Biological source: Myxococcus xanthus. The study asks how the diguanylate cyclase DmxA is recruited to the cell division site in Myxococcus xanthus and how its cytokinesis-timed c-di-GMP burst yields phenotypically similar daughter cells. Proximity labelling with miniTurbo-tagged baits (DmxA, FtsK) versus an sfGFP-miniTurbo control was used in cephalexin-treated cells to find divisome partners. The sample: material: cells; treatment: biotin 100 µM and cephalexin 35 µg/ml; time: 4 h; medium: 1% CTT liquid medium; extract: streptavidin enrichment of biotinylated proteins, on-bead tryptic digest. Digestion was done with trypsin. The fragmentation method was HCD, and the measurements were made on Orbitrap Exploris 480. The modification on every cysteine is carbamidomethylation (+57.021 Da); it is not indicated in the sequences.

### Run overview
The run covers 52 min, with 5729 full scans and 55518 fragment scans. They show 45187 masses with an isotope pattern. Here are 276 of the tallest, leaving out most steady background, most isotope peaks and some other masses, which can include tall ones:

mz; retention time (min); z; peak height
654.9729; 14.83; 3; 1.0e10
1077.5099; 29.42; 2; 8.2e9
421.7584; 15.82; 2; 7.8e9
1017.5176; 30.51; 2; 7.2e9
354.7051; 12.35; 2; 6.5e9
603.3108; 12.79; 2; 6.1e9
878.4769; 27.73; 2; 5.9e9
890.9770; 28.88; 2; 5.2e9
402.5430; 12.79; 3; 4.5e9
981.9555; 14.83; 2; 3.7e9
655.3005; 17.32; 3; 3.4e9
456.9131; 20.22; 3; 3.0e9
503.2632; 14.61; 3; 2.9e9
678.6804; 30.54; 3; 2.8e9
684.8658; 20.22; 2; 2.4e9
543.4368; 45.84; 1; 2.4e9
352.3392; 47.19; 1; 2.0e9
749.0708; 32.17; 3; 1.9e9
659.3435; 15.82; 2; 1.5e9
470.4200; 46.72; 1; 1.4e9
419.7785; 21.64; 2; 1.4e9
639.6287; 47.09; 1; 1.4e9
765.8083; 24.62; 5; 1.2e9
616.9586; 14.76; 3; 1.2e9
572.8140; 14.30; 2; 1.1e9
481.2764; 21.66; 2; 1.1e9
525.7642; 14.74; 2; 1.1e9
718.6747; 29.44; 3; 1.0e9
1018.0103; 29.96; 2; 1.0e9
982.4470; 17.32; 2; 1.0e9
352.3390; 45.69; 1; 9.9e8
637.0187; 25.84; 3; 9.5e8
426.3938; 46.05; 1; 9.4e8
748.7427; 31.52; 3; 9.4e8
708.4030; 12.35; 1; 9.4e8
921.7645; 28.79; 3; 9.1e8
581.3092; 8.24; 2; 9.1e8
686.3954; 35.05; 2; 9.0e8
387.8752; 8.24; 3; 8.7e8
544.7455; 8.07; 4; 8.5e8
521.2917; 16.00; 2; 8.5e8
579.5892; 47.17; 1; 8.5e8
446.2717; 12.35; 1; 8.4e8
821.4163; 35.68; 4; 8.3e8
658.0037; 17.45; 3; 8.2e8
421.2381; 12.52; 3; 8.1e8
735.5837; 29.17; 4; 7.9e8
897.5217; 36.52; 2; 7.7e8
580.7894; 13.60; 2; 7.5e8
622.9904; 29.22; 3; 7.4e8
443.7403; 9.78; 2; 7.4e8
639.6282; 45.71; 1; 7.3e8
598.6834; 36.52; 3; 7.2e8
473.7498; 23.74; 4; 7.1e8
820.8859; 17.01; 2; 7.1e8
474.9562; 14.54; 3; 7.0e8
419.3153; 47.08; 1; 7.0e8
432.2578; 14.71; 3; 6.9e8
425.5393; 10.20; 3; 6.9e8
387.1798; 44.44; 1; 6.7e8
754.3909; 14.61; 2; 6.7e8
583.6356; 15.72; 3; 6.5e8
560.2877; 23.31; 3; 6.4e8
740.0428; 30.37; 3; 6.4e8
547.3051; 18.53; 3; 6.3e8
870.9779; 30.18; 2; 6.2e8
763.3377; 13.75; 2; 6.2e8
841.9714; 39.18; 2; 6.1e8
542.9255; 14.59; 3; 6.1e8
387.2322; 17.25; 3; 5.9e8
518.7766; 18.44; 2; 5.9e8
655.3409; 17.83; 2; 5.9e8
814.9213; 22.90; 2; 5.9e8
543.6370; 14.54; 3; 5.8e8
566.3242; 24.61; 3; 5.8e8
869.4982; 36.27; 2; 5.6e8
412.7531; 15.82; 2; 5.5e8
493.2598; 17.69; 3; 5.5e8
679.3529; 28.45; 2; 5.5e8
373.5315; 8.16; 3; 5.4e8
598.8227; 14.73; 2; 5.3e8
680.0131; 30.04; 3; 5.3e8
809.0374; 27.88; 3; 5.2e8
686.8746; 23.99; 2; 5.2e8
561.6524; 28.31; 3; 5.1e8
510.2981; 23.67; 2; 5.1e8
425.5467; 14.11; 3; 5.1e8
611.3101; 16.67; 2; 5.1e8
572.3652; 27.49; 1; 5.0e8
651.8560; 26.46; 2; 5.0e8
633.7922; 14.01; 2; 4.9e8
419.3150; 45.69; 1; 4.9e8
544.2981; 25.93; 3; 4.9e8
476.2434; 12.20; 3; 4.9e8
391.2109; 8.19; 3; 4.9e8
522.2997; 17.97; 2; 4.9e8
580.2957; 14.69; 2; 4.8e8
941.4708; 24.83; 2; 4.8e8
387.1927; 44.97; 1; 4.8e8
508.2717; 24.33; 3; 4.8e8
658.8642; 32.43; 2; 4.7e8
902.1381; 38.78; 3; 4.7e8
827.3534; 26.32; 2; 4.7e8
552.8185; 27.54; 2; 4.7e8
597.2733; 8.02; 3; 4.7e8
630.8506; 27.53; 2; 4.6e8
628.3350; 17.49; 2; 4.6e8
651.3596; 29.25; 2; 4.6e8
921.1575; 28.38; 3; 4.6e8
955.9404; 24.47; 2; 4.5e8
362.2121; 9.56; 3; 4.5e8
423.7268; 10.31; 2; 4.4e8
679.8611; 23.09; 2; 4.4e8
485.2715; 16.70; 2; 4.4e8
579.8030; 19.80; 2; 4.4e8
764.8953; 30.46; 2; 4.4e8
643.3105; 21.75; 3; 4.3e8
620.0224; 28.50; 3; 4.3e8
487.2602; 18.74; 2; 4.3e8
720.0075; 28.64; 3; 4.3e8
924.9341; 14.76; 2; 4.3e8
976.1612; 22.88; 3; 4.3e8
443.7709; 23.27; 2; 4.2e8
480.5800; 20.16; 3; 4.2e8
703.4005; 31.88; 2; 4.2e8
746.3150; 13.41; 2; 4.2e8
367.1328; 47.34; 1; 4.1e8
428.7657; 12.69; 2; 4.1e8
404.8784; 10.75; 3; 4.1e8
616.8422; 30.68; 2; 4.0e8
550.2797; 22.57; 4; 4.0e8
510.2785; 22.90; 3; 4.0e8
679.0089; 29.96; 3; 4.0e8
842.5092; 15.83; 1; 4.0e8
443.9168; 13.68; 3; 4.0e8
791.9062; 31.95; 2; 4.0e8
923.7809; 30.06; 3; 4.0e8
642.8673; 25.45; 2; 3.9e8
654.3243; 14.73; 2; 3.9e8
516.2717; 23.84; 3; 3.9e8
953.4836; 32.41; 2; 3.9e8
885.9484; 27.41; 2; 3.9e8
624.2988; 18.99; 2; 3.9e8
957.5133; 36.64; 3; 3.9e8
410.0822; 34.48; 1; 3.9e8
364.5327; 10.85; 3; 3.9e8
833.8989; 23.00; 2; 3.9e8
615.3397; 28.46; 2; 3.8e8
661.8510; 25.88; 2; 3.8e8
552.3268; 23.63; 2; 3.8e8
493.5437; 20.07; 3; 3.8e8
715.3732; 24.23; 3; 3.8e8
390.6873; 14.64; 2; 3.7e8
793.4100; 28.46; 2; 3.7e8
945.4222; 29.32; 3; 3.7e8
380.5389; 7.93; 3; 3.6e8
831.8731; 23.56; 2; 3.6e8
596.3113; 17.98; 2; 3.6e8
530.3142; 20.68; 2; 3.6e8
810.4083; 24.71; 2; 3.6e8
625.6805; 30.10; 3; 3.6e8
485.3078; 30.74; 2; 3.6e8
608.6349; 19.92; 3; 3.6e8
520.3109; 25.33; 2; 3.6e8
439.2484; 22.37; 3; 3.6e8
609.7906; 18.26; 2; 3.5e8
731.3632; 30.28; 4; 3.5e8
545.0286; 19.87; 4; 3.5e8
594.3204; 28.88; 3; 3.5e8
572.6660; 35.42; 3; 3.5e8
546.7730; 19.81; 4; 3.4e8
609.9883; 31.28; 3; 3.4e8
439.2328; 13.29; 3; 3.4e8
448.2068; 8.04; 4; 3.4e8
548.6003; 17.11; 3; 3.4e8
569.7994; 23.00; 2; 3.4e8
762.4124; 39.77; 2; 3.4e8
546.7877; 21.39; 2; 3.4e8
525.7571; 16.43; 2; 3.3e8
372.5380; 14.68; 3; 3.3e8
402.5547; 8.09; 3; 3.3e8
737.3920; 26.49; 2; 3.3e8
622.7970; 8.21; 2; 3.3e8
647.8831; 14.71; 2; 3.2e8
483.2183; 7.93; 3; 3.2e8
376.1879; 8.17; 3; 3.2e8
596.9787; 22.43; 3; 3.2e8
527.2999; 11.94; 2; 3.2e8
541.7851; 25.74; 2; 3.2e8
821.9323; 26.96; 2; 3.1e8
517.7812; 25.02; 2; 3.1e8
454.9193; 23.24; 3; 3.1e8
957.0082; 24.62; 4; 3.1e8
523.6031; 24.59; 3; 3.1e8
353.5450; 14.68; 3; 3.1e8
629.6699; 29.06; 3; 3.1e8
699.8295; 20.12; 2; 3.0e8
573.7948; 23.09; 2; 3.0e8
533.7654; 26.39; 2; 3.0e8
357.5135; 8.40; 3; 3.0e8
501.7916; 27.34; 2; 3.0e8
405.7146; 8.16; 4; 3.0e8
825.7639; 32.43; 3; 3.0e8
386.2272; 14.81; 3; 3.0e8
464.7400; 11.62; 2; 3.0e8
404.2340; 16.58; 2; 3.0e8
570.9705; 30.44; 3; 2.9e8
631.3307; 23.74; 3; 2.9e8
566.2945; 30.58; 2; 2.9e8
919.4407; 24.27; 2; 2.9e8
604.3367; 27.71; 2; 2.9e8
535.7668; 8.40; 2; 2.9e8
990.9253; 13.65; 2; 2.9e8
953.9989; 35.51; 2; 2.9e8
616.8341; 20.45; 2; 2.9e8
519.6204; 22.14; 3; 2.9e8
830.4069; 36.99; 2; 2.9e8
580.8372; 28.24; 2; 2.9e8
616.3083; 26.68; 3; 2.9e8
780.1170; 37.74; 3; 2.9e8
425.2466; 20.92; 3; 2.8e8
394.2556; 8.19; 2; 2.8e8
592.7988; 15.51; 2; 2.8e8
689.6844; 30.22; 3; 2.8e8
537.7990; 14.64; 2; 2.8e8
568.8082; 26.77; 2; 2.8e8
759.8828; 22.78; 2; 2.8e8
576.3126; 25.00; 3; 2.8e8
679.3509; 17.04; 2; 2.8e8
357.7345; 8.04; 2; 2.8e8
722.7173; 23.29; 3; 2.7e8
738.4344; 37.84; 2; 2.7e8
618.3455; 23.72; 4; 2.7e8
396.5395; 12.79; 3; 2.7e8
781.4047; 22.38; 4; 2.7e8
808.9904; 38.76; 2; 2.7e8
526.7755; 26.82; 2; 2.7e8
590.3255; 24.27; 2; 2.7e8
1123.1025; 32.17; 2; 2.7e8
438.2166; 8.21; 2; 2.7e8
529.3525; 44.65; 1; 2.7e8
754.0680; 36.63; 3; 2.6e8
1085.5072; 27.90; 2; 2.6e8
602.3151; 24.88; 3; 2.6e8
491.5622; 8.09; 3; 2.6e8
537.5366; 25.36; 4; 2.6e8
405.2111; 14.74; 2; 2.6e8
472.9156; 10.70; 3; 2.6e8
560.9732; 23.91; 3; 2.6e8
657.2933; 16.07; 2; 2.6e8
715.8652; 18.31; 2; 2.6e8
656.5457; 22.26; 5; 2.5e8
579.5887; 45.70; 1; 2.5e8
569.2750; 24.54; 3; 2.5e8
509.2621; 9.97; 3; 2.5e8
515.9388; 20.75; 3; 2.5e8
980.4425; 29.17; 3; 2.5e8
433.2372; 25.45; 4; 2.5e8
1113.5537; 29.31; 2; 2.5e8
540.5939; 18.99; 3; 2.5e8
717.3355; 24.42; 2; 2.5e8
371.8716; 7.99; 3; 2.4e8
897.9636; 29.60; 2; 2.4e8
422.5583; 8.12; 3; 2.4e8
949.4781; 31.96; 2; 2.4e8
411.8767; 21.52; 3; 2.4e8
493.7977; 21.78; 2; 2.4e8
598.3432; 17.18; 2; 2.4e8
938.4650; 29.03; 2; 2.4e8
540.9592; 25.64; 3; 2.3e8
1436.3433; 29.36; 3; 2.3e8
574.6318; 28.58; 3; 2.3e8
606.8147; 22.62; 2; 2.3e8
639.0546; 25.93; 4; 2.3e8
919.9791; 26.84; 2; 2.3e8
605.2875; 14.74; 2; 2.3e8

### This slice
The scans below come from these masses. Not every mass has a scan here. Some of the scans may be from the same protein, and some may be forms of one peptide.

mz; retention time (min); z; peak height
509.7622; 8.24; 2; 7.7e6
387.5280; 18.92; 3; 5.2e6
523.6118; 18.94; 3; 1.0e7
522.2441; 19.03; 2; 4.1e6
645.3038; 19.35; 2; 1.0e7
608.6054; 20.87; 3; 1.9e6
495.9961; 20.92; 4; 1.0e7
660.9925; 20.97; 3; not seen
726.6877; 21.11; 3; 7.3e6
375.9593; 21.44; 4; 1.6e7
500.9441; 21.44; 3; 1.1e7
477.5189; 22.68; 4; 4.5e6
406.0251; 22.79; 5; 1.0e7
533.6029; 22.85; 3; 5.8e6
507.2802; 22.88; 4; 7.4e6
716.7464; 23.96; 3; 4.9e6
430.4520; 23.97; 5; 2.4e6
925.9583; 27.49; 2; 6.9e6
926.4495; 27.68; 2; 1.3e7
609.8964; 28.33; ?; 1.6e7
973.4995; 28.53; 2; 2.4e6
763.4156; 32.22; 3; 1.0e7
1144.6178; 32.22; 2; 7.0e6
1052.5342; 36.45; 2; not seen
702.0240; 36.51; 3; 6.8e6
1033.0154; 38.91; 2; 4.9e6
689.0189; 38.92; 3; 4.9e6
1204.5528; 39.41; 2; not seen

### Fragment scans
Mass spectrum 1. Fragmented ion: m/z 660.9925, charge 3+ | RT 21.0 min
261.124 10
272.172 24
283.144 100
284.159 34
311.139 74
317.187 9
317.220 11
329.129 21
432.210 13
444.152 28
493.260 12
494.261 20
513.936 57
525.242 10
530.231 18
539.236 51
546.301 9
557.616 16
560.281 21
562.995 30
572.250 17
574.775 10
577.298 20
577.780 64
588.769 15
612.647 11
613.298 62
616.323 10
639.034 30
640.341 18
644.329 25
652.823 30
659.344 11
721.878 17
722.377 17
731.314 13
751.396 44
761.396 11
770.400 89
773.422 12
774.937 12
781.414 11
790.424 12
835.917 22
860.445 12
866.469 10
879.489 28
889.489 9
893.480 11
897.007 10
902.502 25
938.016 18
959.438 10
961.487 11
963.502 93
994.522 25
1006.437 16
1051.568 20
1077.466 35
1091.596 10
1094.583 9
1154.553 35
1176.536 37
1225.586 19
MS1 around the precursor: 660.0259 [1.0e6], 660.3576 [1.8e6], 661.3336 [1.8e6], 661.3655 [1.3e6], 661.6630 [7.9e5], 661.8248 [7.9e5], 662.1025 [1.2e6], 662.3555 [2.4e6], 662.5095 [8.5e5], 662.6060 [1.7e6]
Fragment matches:
283.144 a2
311.139 b2
513.936 y14^3+
539.236 b4
546.301 y10^2+
557.616 y15^3+
577.298 int PYSTK
640.341 y12^2+
721.878 y13^2+
722.377 y13^2+ iso1
770.400 y14^2+
835.917 y15^2+
963.502 y9
1091.596 y10
Leading candidate: FYMPYSTKPSPHLDAAR (0.90)

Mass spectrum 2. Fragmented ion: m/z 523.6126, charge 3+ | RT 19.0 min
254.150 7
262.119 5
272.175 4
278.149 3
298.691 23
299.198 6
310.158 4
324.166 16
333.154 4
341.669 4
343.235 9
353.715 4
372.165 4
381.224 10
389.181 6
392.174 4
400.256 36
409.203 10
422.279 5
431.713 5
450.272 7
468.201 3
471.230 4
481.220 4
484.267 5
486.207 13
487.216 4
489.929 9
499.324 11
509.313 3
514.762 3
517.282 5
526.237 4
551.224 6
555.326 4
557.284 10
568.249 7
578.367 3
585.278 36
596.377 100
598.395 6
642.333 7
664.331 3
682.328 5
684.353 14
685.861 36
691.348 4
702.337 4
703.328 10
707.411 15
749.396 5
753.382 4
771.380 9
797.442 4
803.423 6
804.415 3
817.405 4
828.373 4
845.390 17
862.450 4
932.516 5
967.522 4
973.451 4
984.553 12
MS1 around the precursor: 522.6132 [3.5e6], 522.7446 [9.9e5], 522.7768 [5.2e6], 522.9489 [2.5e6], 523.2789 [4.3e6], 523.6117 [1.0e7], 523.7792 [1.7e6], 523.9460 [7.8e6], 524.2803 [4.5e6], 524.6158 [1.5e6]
Fragment matches:
254.150 int PVG
262.119 b2
298.691 y6^2+
324.166 int SHV
333.154 b6-NH3^2+
341.669 b6^2+
343.235 y3
372.165 int FSH
389.181 int PYQ
400.256 y4
450.272 int PVGPV
468.201 b4-H2O
484.267 y9-NH3^2+
486.207 b4
499.324 y5
557.284 a5
568.249 b5-NH3
585.278 b5
596.377 y6
682.328 b6
707.411 y7-NH3
828.373 b7-NH3
845.390 b7
967.522 y9-NH3
973.451 b8
984.553 y9
Leading candidate: NFSHVPYQPVGPVK (0.99)
Another precursor seems to contribute: KLSPEEIENFPHK (3+), giving y3 381.224, y5 642.333, b6 684.353, y6 771.380, b7 797.442

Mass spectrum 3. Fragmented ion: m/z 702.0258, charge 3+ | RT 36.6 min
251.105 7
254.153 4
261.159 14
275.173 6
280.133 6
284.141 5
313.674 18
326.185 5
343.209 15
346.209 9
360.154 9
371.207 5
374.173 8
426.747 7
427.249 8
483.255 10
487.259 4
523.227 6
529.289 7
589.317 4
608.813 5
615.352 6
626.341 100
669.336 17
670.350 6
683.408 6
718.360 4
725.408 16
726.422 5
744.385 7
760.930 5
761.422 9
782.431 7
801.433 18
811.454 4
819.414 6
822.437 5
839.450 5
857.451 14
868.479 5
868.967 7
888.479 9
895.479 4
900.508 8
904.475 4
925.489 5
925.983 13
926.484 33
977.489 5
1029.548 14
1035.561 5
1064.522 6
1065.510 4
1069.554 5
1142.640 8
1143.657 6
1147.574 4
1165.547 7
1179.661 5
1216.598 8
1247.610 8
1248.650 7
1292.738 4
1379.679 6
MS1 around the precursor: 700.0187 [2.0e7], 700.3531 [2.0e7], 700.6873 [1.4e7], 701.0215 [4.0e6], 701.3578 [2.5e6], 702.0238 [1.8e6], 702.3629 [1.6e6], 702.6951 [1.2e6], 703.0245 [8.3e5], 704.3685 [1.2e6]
Fragment matches:
313.674 y5^2+
326.185 y3-NH3
343.209 y3
360.154 int PDF
371.207 b3
374.173 int PFE
487.259 int PFEL
529.289 y4
608.813 b10^2+
626.341 y5
725.408 y6
839.450 b7-H2O
857.451 b7
888.479 y7
1216.598 b10
1247.610 y10
1379.679 b11
Leading candidate: NKQPFELPDFYVPWPAR (0.99)
Another precursor seems to contribute: FLIEVWNQVVR (2+), giving b2 261.159, y6 801.433, y7 900.508, y8 1029.548, y9 1142.640

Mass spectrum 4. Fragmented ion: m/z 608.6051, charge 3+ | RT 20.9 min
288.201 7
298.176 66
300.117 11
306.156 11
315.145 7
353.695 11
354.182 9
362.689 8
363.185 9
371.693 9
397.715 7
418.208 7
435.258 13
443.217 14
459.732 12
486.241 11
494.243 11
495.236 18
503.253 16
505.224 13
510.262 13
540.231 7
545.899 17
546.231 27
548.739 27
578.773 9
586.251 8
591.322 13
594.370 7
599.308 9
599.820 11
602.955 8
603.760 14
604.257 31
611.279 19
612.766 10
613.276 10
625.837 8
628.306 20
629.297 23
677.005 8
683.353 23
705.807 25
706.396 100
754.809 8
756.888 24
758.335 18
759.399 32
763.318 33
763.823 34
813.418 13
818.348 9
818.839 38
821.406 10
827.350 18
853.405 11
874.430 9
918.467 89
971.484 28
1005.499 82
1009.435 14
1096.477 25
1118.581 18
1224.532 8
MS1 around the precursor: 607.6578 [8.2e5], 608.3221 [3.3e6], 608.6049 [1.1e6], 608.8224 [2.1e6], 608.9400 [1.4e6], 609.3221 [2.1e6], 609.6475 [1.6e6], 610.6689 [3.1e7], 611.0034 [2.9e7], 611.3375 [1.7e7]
Fragment matches:
306.156 y2
443.217 y3
505.224 y8^2+
540.231 y9-NH3^2+
548.739 y9^2+
603.760 y10-H2O^2+
604.257 y10-NH3^2+
612.766 y10^2+
629.297 y4
705.807 y11^2+
754.809 y12-NH3^2+
758.335 y5
763.318 y12^2+
763.823 y12^2+ iso1
818.348 y13-H2O^2+
818.839 y13-NH3^2+
827.350 y13^2+
1009.435 y8
1096.477 y9
1224.532 y10
Leading candidate: GLQDWQSGGHEWHMR (0.99)
Another precursor seems to contribute: PLSPDPYSALR (2+), giving y2 288.201, b3 298.176, y8 918.467, y9 1005.499, y10 1118.581

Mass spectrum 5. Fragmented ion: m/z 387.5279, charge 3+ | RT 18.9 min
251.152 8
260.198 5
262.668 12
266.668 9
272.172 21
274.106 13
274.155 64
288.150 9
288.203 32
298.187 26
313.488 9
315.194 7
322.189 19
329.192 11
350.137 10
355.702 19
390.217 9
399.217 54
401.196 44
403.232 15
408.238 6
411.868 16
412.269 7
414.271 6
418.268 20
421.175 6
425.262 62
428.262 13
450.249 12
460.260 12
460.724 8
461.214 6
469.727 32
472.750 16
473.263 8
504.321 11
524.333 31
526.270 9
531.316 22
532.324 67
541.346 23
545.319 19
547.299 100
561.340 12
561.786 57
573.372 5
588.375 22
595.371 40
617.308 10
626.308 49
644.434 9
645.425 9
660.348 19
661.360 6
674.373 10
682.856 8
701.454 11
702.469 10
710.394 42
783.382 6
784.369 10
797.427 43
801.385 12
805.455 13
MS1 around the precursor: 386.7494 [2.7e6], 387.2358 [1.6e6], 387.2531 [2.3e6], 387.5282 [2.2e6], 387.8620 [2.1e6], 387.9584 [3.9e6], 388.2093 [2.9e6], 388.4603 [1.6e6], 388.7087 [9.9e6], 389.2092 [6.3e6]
Fragment matches:
262.668 y4^2+
288.203 y2
298.187 y5^2+
350.137 int FSD
355.702 y6^2+
399.217 y7^2+
408.238 y3-NH3
421.175 int FSDA
425.262 y3
472.750 y8^2+
524.333 y4
595.371 y5
710.394 y6
797.427 y7
Leading candidate: DTFSDAVHLR (0.99)

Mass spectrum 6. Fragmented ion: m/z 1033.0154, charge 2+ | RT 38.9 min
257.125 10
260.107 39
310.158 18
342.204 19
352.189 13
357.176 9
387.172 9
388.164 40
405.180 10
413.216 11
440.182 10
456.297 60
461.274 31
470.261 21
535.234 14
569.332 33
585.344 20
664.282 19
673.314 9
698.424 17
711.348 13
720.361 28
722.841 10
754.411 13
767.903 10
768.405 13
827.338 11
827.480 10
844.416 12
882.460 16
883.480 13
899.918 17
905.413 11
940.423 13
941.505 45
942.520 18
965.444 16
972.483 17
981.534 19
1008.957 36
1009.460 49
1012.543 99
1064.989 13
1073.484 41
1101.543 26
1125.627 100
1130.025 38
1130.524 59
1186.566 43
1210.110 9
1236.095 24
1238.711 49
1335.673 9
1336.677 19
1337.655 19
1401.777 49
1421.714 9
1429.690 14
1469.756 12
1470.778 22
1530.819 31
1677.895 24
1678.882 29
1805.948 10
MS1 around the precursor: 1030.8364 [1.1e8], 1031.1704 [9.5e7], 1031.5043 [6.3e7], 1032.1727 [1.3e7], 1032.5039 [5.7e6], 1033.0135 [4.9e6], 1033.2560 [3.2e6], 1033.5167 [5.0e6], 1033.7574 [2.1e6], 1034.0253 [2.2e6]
Fragment matches:
257.125 int QQ
260.107 b2
357.176 int NEL
388.164 b3
405.180 int QFE
440.182 int FEY
456.297 y4
461.274 int YIIA
535.234 b4
664.282 b5
698.424 y6
827.338 b6
940.423 b7
941.505 y8
1012.543 y9
1125.627 y10
1238.711 y11
1401.777 y12
1530.819 y13
1677.895 y14
1805.948 y15
Leading candidate: MQQFEYIIANELEPLAR (0.90)

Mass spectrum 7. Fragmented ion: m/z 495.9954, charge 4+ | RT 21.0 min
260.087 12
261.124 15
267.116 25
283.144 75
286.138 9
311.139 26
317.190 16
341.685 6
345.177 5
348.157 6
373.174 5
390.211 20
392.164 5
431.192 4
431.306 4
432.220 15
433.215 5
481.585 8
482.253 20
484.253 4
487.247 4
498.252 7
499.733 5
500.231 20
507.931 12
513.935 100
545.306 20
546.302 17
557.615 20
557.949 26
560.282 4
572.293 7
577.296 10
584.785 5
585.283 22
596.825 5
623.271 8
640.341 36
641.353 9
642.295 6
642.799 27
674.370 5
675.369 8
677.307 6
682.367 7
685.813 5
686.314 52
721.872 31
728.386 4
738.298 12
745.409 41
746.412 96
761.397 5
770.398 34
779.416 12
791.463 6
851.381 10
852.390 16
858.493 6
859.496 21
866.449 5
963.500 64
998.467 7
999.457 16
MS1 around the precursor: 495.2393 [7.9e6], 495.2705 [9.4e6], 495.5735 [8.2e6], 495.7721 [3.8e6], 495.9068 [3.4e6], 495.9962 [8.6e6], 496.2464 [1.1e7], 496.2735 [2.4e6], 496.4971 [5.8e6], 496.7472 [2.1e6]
Same neutral mass as scan 1, at another charge and at about the same time. Recurring here: that scan's b2, y9, y10^2+, y12^2+, y13^2+, y14^2+, y14^3+ and y15^3+.
Fragment matches:
261.124 int PY
283.144 a2
311.139 b2
317.190 y3
341.685 y6^2+
348.157 int PYS
390.211 y7^2+
392.164 int YMP
432.220 y4
481.585 y13^3+
482.253 y9^2+
513.935 y14^3+
545.306 y5
546.302 y10^2+
557.615 y15^3+
557.949 y15^3+ iso1
577.296 int PYSTK
596.825 y11^2+
640.341 y12^2+
682.367 y6
721.872 y13^2+
770.398 y14^2+
779.416 y7
866.449 y8
963.500 y9
Leading candidate: FYMPYSTKPSPHLDAAR (0.99)
Another precursor seems to contribute: LSDGLFLDCCRK (3+), giving b4 373.174, y4 623.271, y5 738.298, b7 746.412, y6 851.381

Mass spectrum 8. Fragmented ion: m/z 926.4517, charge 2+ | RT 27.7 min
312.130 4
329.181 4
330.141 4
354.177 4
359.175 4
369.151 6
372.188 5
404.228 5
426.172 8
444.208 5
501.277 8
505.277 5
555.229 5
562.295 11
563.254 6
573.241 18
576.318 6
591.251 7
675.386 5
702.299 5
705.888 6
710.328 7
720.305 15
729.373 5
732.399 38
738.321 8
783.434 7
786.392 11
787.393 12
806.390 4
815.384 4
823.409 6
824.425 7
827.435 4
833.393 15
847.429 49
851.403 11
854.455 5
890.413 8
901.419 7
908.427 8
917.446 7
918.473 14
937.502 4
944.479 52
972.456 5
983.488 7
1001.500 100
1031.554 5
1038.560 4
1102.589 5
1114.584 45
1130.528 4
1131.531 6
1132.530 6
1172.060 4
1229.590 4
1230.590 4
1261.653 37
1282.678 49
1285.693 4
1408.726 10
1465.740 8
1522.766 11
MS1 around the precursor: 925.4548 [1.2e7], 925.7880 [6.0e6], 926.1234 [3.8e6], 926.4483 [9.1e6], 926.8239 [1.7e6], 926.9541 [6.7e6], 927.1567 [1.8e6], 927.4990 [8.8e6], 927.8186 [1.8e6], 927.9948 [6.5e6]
Fragment matches:
312.130 b5-H2O
329.181 int GLGT
330.141 b5
369.151 b6-H2O
404.228 y4
426.172 b7-H2O
505.277 y5
562.295 y6
563.254 a8
573.241 b8-H2O
591.251 b8
675.386 y7
710.328 a9
720.305 b9-H2O
732.399 y8
738.321 b9
823.409 a10
833.393 b10-H2O
847.429 y9
851.403 b10
890.413 b11-H2O
908.427 b11
917.446 precursor-H2O^2+
944.479 y10
983.488 y11-H2O
1001.500 y11
1114.584 y12
1261.653 y13
1408.726 y14
1465.740 y15
1522.766 y16
Leading candidate: GSGGAGGFFLGPN[+0.9840]GLGTSAAR (0.99)

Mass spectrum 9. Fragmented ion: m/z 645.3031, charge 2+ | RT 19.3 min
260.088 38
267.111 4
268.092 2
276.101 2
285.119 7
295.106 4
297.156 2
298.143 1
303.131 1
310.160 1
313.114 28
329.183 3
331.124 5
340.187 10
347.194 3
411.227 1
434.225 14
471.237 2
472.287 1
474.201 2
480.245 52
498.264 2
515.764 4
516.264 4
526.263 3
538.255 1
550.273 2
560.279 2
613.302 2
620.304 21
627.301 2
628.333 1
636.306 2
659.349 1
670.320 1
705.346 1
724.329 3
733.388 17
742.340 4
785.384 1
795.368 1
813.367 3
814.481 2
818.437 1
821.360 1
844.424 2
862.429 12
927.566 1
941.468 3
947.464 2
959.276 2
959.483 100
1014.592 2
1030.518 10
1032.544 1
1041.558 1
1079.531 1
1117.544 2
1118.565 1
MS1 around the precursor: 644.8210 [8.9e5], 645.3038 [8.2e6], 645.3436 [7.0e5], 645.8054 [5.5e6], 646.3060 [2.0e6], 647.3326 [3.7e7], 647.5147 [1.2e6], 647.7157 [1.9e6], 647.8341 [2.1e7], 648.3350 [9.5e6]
Fragment matches:
260.088 b3
303.131 a4
313.114 b4-H2O
329.183 y3-H2O
331.124 b4
340.187 int PEI
347.194 y3
411.227 int APEI
434.225 y4
471.237 y8-H2O^2+
474.201 int WSEA
480.245 y8^2+
515.764 y9^2+
516.264 y9^2+ iso1
526.263 int PEIW
550.273 y10-H2O^2+
613.302 int PEIWS
620.304 y5
733.388 y6
742.340 int PEIWSE
844.424 y7-H2O
862.429 y7
941.468 y8-H2O
959.483 y8
1030.518 y9
1117.544 y10
Leading candidate: DGSAPEIWSEAK (0.99)

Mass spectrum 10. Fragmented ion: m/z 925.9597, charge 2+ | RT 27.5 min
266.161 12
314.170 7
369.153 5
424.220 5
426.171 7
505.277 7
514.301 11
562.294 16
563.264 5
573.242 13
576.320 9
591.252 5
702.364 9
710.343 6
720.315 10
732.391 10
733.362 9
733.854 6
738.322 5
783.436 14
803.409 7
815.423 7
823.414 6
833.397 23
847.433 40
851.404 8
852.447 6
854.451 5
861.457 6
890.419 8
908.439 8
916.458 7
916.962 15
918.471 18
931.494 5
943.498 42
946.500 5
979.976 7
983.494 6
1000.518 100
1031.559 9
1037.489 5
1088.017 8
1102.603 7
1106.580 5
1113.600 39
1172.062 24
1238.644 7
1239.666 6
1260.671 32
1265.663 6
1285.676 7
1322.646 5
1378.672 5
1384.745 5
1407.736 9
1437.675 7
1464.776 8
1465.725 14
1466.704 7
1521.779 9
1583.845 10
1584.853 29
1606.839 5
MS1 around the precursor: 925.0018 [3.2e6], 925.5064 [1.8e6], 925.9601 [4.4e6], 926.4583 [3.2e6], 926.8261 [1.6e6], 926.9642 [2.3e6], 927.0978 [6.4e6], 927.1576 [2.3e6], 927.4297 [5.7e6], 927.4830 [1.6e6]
Compared with scan 8, the neutral mass is about 0.98 Da lighter. Shared peaks include scan 8's b8, b9, b10, y5 and y6. Shifted by that mass: that scan's y10 to 943.498, y11 to 1000.518, y12 to 1113.600, y13 to 1260.671, y14 to 1407.736.
Fragment matches:
369.153 b6-H2O
426.171 b7-H2O
505.277 y5
562.294 y6
573.242 b8-H2O
591.252 b8
720.315 b9-H2O
738.322 b9
823.414 a10
833.397 b10-H2O
851.404 b10
890.419 b11-H2O
916.962 precursor-H2O^2+
943.498 y10
983.494 y11-NH3
1000.518 y11
1113.600 y12
1260.671 y13
1407.736 y14
1464.776 y15
1521.779 y16
Leading candidate: GSGGAGGFFLGPNGLGTSAAR (0.99)
Another precursor seems to contribute: KYNVAPVSSPIEVQYAIAPGTAM[+15.9949]VQK (3+), giving y8 847.433, y9 918.471, b9 946.500, y10 1031.559, y12 1265.663, b12 1285.676, b13 1384.745

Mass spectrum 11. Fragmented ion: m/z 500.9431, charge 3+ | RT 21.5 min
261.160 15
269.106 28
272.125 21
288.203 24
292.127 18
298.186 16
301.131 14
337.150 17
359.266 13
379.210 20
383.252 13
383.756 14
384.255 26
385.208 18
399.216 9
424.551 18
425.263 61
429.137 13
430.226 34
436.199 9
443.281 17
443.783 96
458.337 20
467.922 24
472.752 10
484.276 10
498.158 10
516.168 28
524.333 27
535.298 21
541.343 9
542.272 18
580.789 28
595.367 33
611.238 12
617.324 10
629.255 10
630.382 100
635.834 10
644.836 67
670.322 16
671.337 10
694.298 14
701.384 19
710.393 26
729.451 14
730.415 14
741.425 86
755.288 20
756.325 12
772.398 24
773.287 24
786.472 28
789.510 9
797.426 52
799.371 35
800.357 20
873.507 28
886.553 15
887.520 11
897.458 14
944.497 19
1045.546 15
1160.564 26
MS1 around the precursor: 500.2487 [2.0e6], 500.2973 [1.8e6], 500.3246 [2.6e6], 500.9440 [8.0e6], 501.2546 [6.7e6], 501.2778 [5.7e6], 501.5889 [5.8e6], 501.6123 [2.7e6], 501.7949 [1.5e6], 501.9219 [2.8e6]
Relative to scan 5, the neutral mass is about 340.25 Da heavier. The peaks in common include scan 5's y3, y4, y5, y5^2+, y6, y7, y7^2+ and y8^2+.
Fragment matches:
288.203 y2
298.186 y5^2+
399.216 y7^2+
425.263 y3
430.226 y11^3+
467.922 y12^3+
472.752 y8^2+
524.333 y4
580.789 y10^2+
595.367 y5
635.834 y11-H2O^2+
644.836 y11^2+
701.384 y12^2+
710.393 y6
797.426 y7
944.497 y8
1045.546 y9
1160.564 y10
Leading candidate: VLKDTFSDAVHLR (0.99)
Another precursor seems to contribute: MHCSISGVGDVLVK (3+), giving b2 269.106, y3 359.266, b3 429.137, y4 458.337, b4 516.168, b5 629.255, y6 630.382, y7 729.451, y8 786.472, y9 873.507

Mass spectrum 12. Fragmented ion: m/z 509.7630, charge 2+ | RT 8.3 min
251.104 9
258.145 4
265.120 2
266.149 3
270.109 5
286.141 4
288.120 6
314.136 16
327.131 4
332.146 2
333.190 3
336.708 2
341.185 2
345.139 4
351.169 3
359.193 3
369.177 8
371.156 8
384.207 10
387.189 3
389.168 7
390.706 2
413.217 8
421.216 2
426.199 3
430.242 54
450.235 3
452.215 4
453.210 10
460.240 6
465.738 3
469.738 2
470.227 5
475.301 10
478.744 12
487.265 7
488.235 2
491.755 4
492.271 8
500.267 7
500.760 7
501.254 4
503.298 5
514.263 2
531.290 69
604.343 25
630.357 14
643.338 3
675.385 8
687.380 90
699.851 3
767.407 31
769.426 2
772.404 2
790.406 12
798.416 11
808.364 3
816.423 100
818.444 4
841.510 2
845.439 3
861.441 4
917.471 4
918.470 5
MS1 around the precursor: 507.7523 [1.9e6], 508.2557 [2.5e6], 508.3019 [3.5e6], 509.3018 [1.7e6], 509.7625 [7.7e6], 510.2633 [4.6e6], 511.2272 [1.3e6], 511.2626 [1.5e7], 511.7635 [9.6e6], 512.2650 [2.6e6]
Fragment matches:
258.145 int GVT
266.149 y5^2+
270.109 int TEG-H2O
286.141 int EGV
288.120 int TEG
314.136 b3-H2O
332.146 b3
333.190 y3
371.156 b4-H2O
387.189 int TEGV
389.168 b4
413.217 y4-NH3
430.242 y4
450.235 y9-H2O^2+
460.240 a5
470.227 b5-H2O
488.235 b5
500.760 precursor-H2O^2+
501.254 precursor-NH3^2+
514.263 y5-NH3
531.290 y5
630.357 y6
687.380 y7
798.416 y8-H2O
816.423 y8
917.471 y9
918.470 y9 iso1
Leading candidate: TTEGVTPASR (0.99)

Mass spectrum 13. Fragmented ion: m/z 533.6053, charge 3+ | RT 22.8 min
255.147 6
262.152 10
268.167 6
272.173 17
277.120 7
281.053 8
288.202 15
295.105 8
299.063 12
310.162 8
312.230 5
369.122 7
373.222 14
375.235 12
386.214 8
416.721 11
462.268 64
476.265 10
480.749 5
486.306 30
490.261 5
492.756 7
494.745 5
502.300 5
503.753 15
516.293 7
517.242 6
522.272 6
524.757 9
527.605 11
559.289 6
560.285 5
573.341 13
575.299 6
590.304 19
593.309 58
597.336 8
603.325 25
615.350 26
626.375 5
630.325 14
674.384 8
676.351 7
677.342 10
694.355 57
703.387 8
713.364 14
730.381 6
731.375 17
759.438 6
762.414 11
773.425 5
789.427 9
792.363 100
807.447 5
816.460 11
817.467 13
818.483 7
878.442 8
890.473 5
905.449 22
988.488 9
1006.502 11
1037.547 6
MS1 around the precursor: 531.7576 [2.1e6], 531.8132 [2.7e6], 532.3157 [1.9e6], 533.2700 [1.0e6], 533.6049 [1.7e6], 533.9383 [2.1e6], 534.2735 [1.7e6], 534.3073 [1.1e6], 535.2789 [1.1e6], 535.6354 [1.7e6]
Fragment matches:
262.152 y2
375.235 y3
386.214 b3
462.268 y4
494.745 b9-H2O^2+
503.753 b9^2+
524.757 y10-H2O^2+
527.605 precursor-H2O^3+
575.299 y5-H2O
590.304 b5
593.309 y5
676.351 y6-H2O
677.342 b6
694.355 y6
789.427 y7-H2O
792.363 b7
807.447 y7
905.449 b8
988.488 b9-H2O
1006.502 b9
Leading candidate: RQTFGSDLTMSLSR (0.99)

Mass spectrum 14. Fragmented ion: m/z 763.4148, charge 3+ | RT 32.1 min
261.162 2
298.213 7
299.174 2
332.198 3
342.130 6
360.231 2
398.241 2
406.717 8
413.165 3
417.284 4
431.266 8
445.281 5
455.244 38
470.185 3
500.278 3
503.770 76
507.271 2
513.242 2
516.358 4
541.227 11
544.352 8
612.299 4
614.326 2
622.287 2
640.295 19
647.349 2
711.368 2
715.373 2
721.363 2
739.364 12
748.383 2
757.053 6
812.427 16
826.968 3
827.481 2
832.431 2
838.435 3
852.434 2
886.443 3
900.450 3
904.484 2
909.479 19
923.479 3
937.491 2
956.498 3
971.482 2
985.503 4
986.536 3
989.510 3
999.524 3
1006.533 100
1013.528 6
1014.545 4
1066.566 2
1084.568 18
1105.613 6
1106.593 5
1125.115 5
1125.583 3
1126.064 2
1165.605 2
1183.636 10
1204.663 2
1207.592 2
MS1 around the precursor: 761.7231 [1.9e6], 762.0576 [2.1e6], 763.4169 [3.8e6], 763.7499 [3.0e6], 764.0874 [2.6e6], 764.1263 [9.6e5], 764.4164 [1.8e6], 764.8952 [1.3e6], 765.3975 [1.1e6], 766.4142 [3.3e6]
Fragment matches:
298.213 b3
332.198 int ALF
342.130 int PED
360.231 int LFV
406.717 y7^2+
413.165 int PEDA
417.284 a4
431.266 int ALFV
445.281 b4
455.244 y8^2+
470.185 int PEDAG
500.278 y4
503.770 y9^2+
516.358 a5
541.227 int PEDAGA
544.352 b5
614.326 y5
715.373 y6
812.427 y7
909.479 y8
989.510 y9-NH3
1006.533 y9
1013.528 b10
1066.566 b11-H2O
1084.568 b11
1183.636 b12
1204.663 y11
Leading candidate: LALFVPEDAGAVVPPPTNPVER (0.99)

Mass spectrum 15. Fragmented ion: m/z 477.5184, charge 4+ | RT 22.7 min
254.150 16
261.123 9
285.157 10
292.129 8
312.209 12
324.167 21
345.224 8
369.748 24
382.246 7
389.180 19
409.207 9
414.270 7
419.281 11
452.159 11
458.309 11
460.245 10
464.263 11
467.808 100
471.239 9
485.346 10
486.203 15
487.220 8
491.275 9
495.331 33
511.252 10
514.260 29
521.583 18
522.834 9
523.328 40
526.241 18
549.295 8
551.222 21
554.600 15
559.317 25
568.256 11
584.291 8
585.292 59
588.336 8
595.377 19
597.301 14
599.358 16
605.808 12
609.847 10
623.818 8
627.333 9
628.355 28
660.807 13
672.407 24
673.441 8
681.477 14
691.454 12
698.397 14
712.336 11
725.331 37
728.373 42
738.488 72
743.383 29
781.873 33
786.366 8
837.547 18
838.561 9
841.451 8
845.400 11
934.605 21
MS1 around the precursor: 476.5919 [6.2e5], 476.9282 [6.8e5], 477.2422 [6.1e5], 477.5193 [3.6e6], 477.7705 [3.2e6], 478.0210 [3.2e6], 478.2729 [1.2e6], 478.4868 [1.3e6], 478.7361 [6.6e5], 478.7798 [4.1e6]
Compared with scan 2, the neutral mass is about 338.23 Da heavier. The peaks in common include that scan's b4 and b7. Moved by the same mass, divided by the ion's charge: that scan's y3 to 681.477 (y6 here), y4 to 738.488 (y7 here), y5 to 837.547 (y8 here), y6 to 934.605 (y9 here), y6^2+ to 467.808 (y9^2+ here).
Fragment matches:
254.150 int PVG
312.209 y9^3+
324.167 int SHV
369.748 y7^2+
382.246 int GPVK
389.180 int PYQ
419.281 y8^2+
467.808 y9^2+
471.239 int FSHV
485.346 y4
486.203 b4
523.328 y10-NH3^2+
568.256 b5-NH3
585.292 b10^2+
681.477 y6
738.488 y7
837.547 y8
845.400 b7
934.605 y9
Leading candidate: NFSHVPYQPVGPVKLPK (0.90)

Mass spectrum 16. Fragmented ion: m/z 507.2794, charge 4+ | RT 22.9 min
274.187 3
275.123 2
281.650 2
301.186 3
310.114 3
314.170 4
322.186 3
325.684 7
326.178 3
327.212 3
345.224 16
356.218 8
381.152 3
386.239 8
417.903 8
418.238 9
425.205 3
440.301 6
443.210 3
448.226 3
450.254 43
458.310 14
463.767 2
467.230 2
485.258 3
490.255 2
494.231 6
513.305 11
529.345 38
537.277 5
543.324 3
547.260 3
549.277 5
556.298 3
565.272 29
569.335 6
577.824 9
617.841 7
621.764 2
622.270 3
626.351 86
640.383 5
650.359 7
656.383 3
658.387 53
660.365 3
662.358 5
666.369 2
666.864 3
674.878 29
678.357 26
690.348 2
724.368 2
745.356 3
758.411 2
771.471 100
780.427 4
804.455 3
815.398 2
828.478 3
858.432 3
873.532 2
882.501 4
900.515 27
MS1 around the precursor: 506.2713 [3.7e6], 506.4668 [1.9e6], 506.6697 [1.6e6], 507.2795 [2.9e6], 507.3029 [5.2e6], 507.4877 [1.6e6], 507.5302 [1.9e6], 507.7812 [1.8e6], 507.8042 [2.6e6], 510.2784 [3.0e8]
Fragment matches:
310.114 int HGD
322.186 b3
381.152 int AHGD
417.903 y10^3+
418.238 y10^3+ iso1
450.254 y11^3+
463.767 y7^2+
494.231 b5
513.305 y8^2+
537.277 a6
547.260 b6-H2O
565.272 b6
577.824 y9^2+
617.841 y10-NH3^2+
626.351 y10^2+
650.359 a7
666.369 y11-NH3^2+
674.878 y11^2+
678.357 b7
Leading candidate: LAHGDALPPEVFHTRPIR (0.90)
Another precursor seems to contribute: REGSDVTIITWSR (3+), giving y3 448.226, y4 549.277, y5 662.358, b8 858.432

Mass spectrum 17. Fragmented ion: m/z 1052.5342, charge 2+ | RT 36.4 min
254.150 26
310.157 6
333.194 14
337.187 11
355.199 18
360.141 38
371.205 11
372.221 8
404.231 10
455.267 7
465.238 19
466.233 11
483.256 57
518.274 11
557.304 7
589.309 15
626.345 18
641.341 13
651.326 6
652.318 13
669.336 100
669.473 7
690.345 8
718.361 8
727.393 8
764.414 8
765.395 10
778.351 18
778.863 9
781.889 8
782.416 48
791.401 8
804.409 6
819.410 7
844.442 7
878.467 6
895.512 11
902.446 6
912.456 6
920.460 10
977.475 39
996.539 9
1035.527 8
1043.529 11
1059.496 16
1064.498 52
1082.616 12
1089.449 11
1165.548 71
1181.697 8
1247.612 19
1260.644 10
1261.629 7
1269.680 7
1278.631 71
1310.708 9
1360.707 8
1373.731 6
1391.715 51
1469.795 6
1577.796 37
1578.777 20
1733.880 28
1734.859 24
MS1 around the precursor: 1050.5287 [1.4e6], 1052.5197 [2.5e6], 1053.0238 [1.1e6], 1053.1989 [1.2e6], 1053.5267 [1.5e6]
The same neutral mass as scan 3, in a different charge state and at about the same time. Shared peaks include scan 3's b3, y5 and y10.
Fragment matches:
371.205 b3
518.274 y8^2+
626.345 y5
690.345 b11^2+
1035.527 y8
1043.529 precursor-H2O^2+
1247.612 y10
1360.707 y11
1733.880 y14
Leading candidate: NKQPFELPDFYVPWPAR (0.90)

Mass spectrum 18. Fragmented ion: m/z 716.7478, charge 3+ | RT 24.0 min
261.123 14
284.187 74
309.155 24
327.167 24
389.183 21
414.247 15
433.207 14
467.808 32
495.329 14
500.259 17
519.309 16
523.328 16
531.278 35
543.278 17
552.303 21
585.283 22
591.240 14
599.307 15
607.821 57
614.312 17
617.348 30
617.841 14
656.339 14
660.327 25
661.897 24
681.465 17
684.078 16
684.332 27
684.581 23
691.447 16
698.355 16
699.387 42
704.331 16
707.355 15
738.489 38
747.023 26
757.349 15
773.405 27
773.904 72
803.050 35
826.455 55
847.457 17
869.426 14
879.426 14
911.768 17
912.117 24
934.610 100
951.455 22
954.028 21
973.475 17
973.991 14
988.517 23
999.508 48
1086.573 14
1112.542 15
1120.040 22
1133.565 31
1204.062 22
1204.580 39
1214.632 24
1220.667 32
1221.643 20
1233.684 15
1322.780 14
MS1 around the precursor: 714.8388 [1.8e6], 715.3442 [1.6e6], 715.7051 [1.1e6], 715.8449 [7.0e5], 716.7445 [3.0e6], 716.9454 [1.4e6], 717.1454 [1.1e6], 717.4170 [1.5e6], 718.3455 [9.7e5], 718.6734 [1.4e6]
Relative to scan 15, the neutral mass is about 241.18 Da heavier. Shared peaks include scan 15's y6, y7, y9 and y9^2+. Shifted by that mass: scan 15's b7 to 1086.573 (b9 here).
Fragment matches:
389.183 int PYQ
467.808 y9^2+
523.328 y10-NH3^2+
599.307 b10-NH3^2+
607.821 b10^2+
656.339 b11^2+
661.897 y12^2+
681.465 y6
738.489 y7
773.904 b14-H2O^2+
826.455 b7
934.610 y9
954.028 y17^2+
1086.573 b9
1214.632 b10
1322.780 y12
Leading candidate: LKNFSHVPYQPVGPVKLPK (0.90)

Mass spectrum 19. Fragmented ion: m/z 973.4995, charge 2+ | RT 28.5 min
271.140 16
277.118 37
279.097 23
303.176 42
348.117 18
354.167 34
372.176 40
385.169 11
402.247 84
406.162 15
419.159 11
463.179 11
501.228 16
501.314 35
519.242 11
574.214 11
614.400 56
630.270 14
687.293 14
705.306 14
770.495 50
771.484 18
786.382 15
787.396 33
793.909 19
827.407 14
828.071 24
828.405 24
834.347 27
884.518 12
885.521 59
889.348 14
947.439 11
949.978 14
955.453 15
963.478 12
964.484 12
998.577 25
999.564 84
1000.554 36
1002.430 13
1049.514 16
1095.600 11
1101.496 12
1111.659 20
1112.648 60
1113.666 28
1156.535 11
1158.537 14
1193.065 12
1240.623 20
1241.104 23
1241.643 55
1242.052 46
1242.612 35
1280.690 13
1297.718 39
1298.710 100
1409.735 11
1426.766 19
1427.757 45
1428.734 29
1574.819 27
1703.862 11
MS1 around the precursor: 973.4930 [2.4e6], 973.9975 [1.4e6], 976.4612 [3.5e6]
Fragment matches:
277.118 int EF
303.176 y2
354.167 b3-H2O
372.176 b3
402.247 y3
406.162 int EFE
501.228 b4-H2O
501.314 y4
519.242 b4
614.400 y5
630.270 b5-H2O
687.293 b6-H2O
705.306 b6
770.495 y7
834.347 b7
885.521 y8
947.439 b8
964.484 precursor-H2O^2+
999.564 y9
1095.600 y10-NH3
1112.648 y10
1280.690 y12-H2O
1298.710 y12
1409.735 y13-H2O
1427.757 y13
1574.819 y14
1703.862 y15
Leading candidate: EIEFEGELNN[+0.9840]GVLVVQR (0.98)

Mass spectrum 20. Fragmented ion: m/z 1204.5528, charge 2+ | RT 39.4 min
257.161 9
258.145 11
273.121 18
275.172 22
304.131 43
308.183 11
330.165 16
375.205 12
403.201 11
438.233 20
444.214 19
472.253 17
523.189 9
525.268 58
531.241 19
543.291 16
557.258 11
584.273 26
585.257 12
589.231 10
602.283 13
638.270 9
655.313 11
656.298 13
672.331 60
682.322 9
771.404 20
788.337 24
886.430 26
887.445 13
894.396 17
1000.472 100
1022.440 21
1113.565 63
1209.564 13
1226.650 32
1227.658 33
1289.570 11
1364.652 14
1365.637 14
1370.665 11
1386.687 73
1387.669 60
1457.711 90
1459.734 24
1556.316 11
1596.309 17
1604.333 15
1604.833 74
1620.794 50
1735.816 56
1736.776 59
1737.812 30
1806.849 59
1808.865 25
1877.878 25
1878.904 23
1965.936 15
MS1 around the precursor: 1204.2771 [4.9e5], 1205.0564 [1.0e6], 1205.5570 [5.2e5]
Fragment matches:
257.161 y2-H2O
258.145 y2-NH3
273.121 int NSA
275.172 y2
330.165 b3
438.233 y3
444.214 b4
525.268 y4
531.241 b5
584.273 b6-H2O
585.257 b6-NH3
602.283 b6
655.313 b7-H2O
656.298 b7-NH3
672.331 y5
771.404 y6
788.337 b8
886.430 y7
1000.472 y8
1022.440 b10
1113.565 y9
1226.650 y10
1227.658 y10 iso1
1386.687 y11
1457.711 y12
1620.794 y13
1735.816 y14
1736.776 b16
1806.849 y15
1877.878 y16
Leading candidate: SLENSAADYACLINDVFSYQK (0.99)

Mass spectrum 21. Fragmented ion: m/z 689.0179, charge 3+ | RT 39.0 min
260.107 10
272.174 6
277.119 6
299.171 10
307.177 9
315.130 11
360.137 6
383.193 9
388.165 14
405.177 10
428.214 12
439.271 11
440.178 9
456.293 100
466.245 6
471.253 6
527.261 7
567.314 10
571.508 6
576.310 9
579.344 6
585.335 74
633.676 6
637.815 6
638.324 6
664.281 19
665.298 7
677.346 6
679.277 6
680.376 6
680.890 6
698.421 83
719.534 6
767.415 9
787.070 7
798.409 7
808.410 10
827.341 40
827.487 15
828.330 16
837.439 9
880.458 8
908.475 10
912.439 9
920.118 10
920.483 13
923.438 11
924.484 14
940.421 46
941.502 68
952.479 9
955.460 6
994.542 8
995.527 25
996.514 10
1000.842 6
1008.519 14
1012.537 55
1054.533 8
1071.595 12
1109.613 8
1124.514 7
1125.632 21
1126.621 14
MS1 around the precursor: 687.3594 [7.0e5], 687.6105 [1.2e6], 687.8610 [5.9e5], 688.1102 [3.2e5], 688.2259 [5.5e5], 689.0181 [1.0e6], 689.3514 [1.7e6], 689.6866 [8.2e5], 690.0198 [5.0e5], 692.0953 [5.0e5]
The same neutral mass as scan 6, in a different charge state and at about the same time. Recurring here: that scan's b5, b6, b7, y4, y6, y8, y9 and y10.
Fragment matches:
260.107 b2
277.119 int FE
299.171 int IAN
315.130 int ANE
388.165 b3
405.177 int QFE
428.214 int IANE
439.271 y4-NH3
440.178 int FEY
456.293 y4
471.253 y8^2+
585.335 y5
664.281 b5
698.421 y6
827.341 b6
924.484 y8-NH3
940.421 b7
941.502 y8
994.542 y9-H2O
995.527 y9-NH3
1012.537 y9
1125.632 y10
Leading candidate: MQQFEYIIANELEPLAR (0.99)

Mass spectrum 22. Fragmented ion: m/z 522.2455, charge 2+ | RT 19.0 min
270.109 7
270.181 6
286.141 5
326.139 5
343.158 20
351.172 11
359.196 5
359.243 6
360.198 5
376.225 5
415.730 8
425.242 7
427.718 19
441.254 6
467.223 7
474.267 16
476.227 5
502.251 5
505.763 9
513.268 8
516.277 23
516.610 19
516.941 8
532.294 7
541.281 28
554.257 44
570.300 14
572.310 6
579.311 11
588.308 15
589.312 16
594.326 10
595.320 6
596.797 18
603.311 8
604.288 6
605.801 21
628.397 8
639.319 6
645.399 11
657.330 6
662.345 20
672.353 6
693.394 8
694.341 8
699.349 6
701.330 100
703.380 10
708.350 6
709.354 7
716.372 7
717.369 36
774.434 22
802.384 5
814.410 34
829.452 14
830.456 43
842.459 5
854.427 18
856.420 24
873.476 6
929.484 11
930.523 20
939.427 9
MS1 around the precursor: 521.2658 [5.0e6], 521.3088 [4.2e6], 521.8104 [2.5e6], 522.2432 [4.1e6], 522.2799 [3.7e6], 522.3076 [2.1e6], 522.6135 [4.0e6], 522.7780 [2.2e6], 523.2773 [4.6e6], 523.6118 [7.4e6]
Fragment matches:
326.139 b3-NH3
343.158 b3
351.172 y5^2+
467.223 y3
554.257 y4
701.330 y5
814.410 y6
Leading candidate: NDLFSYER (0.98)

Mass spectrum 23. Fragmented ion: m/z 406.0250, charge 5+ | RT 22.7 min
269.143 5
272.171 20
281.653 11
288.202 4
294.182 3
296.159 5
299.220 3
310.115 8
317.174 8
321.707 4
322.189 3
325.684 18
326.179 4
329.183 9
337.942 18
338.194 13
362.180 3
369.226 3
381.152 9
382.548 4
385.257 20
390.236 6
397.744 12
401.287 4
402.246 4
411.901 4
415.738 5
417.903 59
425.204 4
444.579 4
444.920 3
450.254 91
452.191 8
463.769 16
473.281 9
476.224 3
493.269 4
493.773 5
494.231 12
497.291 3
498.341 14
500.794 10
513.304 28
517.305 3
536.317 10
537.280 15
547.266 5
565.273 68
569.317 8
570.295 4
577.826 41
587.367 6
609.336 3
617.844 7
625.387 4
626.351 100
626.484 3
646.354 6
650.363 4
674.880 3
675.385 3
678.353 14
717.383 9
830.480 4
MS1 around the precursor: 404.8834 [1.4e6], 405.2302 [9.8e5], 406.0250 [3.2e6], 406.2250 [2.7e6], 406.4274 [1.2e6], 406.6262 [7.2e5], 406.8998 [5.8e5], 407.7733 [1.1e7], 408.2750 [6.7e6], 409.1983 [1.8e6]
Same neutral mass as scan 16, in a different charge state and at about the same time. The peaks in common include scan 16's b7, y7^2+, y8^2+, y9^2+, y10^2+, y10^3+, y11^2+ and y11^3+.
Fragment matches:
288.202 y2
310.115 int HGD
321.707 y5^2+
322.189 b3
381.152 int AHGD
385.257 y3
390.236 y6^2+
417.903 y10^3+
450.254 y11^3+
463.769 y7^2+
476.224 b5-H2O
494.231 b5
513.304 y8^2+
537.280 a6
547.266 b6-H2O
565.273 b6
569.317 y9-NH3^2+
570.295 int PPEVF
577.826 y9^2+
617.844 y10-NH3^2+
626.351 y10^2+
650.363 a7
674.880 y11^2+
675.385 y11^2+ iso1
678.353 b7
Leading candidate: LAHGDALPPEVFHTRPIR (0.99)

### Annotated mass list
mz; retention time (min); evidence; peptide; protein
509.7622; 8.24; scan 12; TTEGVTPASR; Terpene synthase (Q1CYZ7)
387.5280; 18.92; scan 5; DTFSDAVHLR; Terpene synthase (Q1CYZ7)
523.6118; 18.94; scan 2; NFSHVPYQPVGPVK; Terpene synthase (Q1CYZ7)
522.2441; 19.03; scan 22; NDLFSYER; Terpene synthase (Q1CYZ7)
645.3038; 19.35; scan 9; DGSAPEIWSEAK; Terpene synthase (Q1CYZ7)
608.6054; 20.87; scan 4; GLQDWQSGGHEWHMR; Terpene synthase (Q1CYZ7)
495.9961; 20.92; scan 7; FYMPYSTKPSPHLDAAR; Terpene synthase (Q1CYZ7)
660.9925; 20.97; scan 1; FYMPYSTKPSPHLDAAR; Terpene synthase (Q1CYZ7)
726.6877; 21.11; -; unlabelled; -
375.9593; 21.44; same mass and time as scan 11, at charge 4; VLKDTFSDAVHLR; Terpene synthase (Q1CYZ7)
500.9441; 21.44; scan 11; VLKDTFSDAVHLR; Terpene synthase (Q1CYZ7)
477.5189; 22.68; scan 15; NFSHVPYQPVGPVKLPK; Terpene synthase (Q1CYZ7)
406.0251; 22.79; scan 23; LAHGDALPPEVFHTRPIR; Terpene synthase (Q1CYZ7)
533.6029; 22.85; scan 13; RQTFGSDLTMSLSR; Terpene synthase (Q1CYZ7)
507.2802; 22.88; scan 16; LAHGDALPPEVFHTRPIR; Terpene synthase (Q1CYZ7)
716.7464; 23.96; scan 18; LKNFSHVPYQPVGPVKLPK; Terpene synthase (Q1CYZ7)
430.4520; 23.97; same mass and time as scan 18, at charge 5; LKNFSHVPYQPVGPVKLPK; Terpene synthase (Q1CYZ7)
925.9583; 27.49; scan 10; GSGGAGGFFLGPNGLGTSAAR; Terpene synthase (Q1CYZ7)
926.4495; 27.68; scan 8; GSGGAGGFFLGPN[+0.9840]GLGTSAAR; Terpene synthase (Q1CYZ7)
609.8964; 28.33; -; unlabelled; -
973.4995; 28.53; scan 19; EIEFEGELNN[+0.9840]GVLVVQR; Terpene synthase (Q1CYZ7)
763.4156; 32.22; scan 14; LALFVPEDAGAVVPPPTNPVER; Terpene synthase (Q1CYZ7)
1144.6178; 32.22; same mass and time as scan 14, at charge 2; LALFVPEDAGAVVPPPTNPVER; Terpene synthase (Q1CYZ7)
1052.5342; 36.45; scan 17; NKQPFELPDFYVPWPAR; Terpene synthase (Q1CYZ7)
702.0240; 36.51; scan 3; NKQPFELPDFYVPWPAR; Terpene synthase (Q1CYZ7)
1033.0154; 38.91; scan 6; MQQFEYIIANELEPLAR; Terpene synthase (Q1CYZ7)
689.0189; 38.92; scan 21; MQQFEYIIANELEPLAR; Terpene synthase (Q1CYZ7)
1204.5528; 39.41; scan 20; SLENSAADYACLINDVFSYQK; Terpene synthase (Q1CYZ7)

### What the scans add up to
- Scans 1, 2, 3, 4, 5, 6, 7, 8, 9, 10, 11, 12, 13, 14, 15, 16, 17, 18, 19, 20, 21, 22 and 23: 18 peptides of Terpene synthase (MXAN_6247, Q1CYZ7). These scans cover residues 6-22, 49-60, 227-247, 319-333, 341-361, 374-409, 497-518, 527-536, 573-642 and 663-679 of its 755 residues.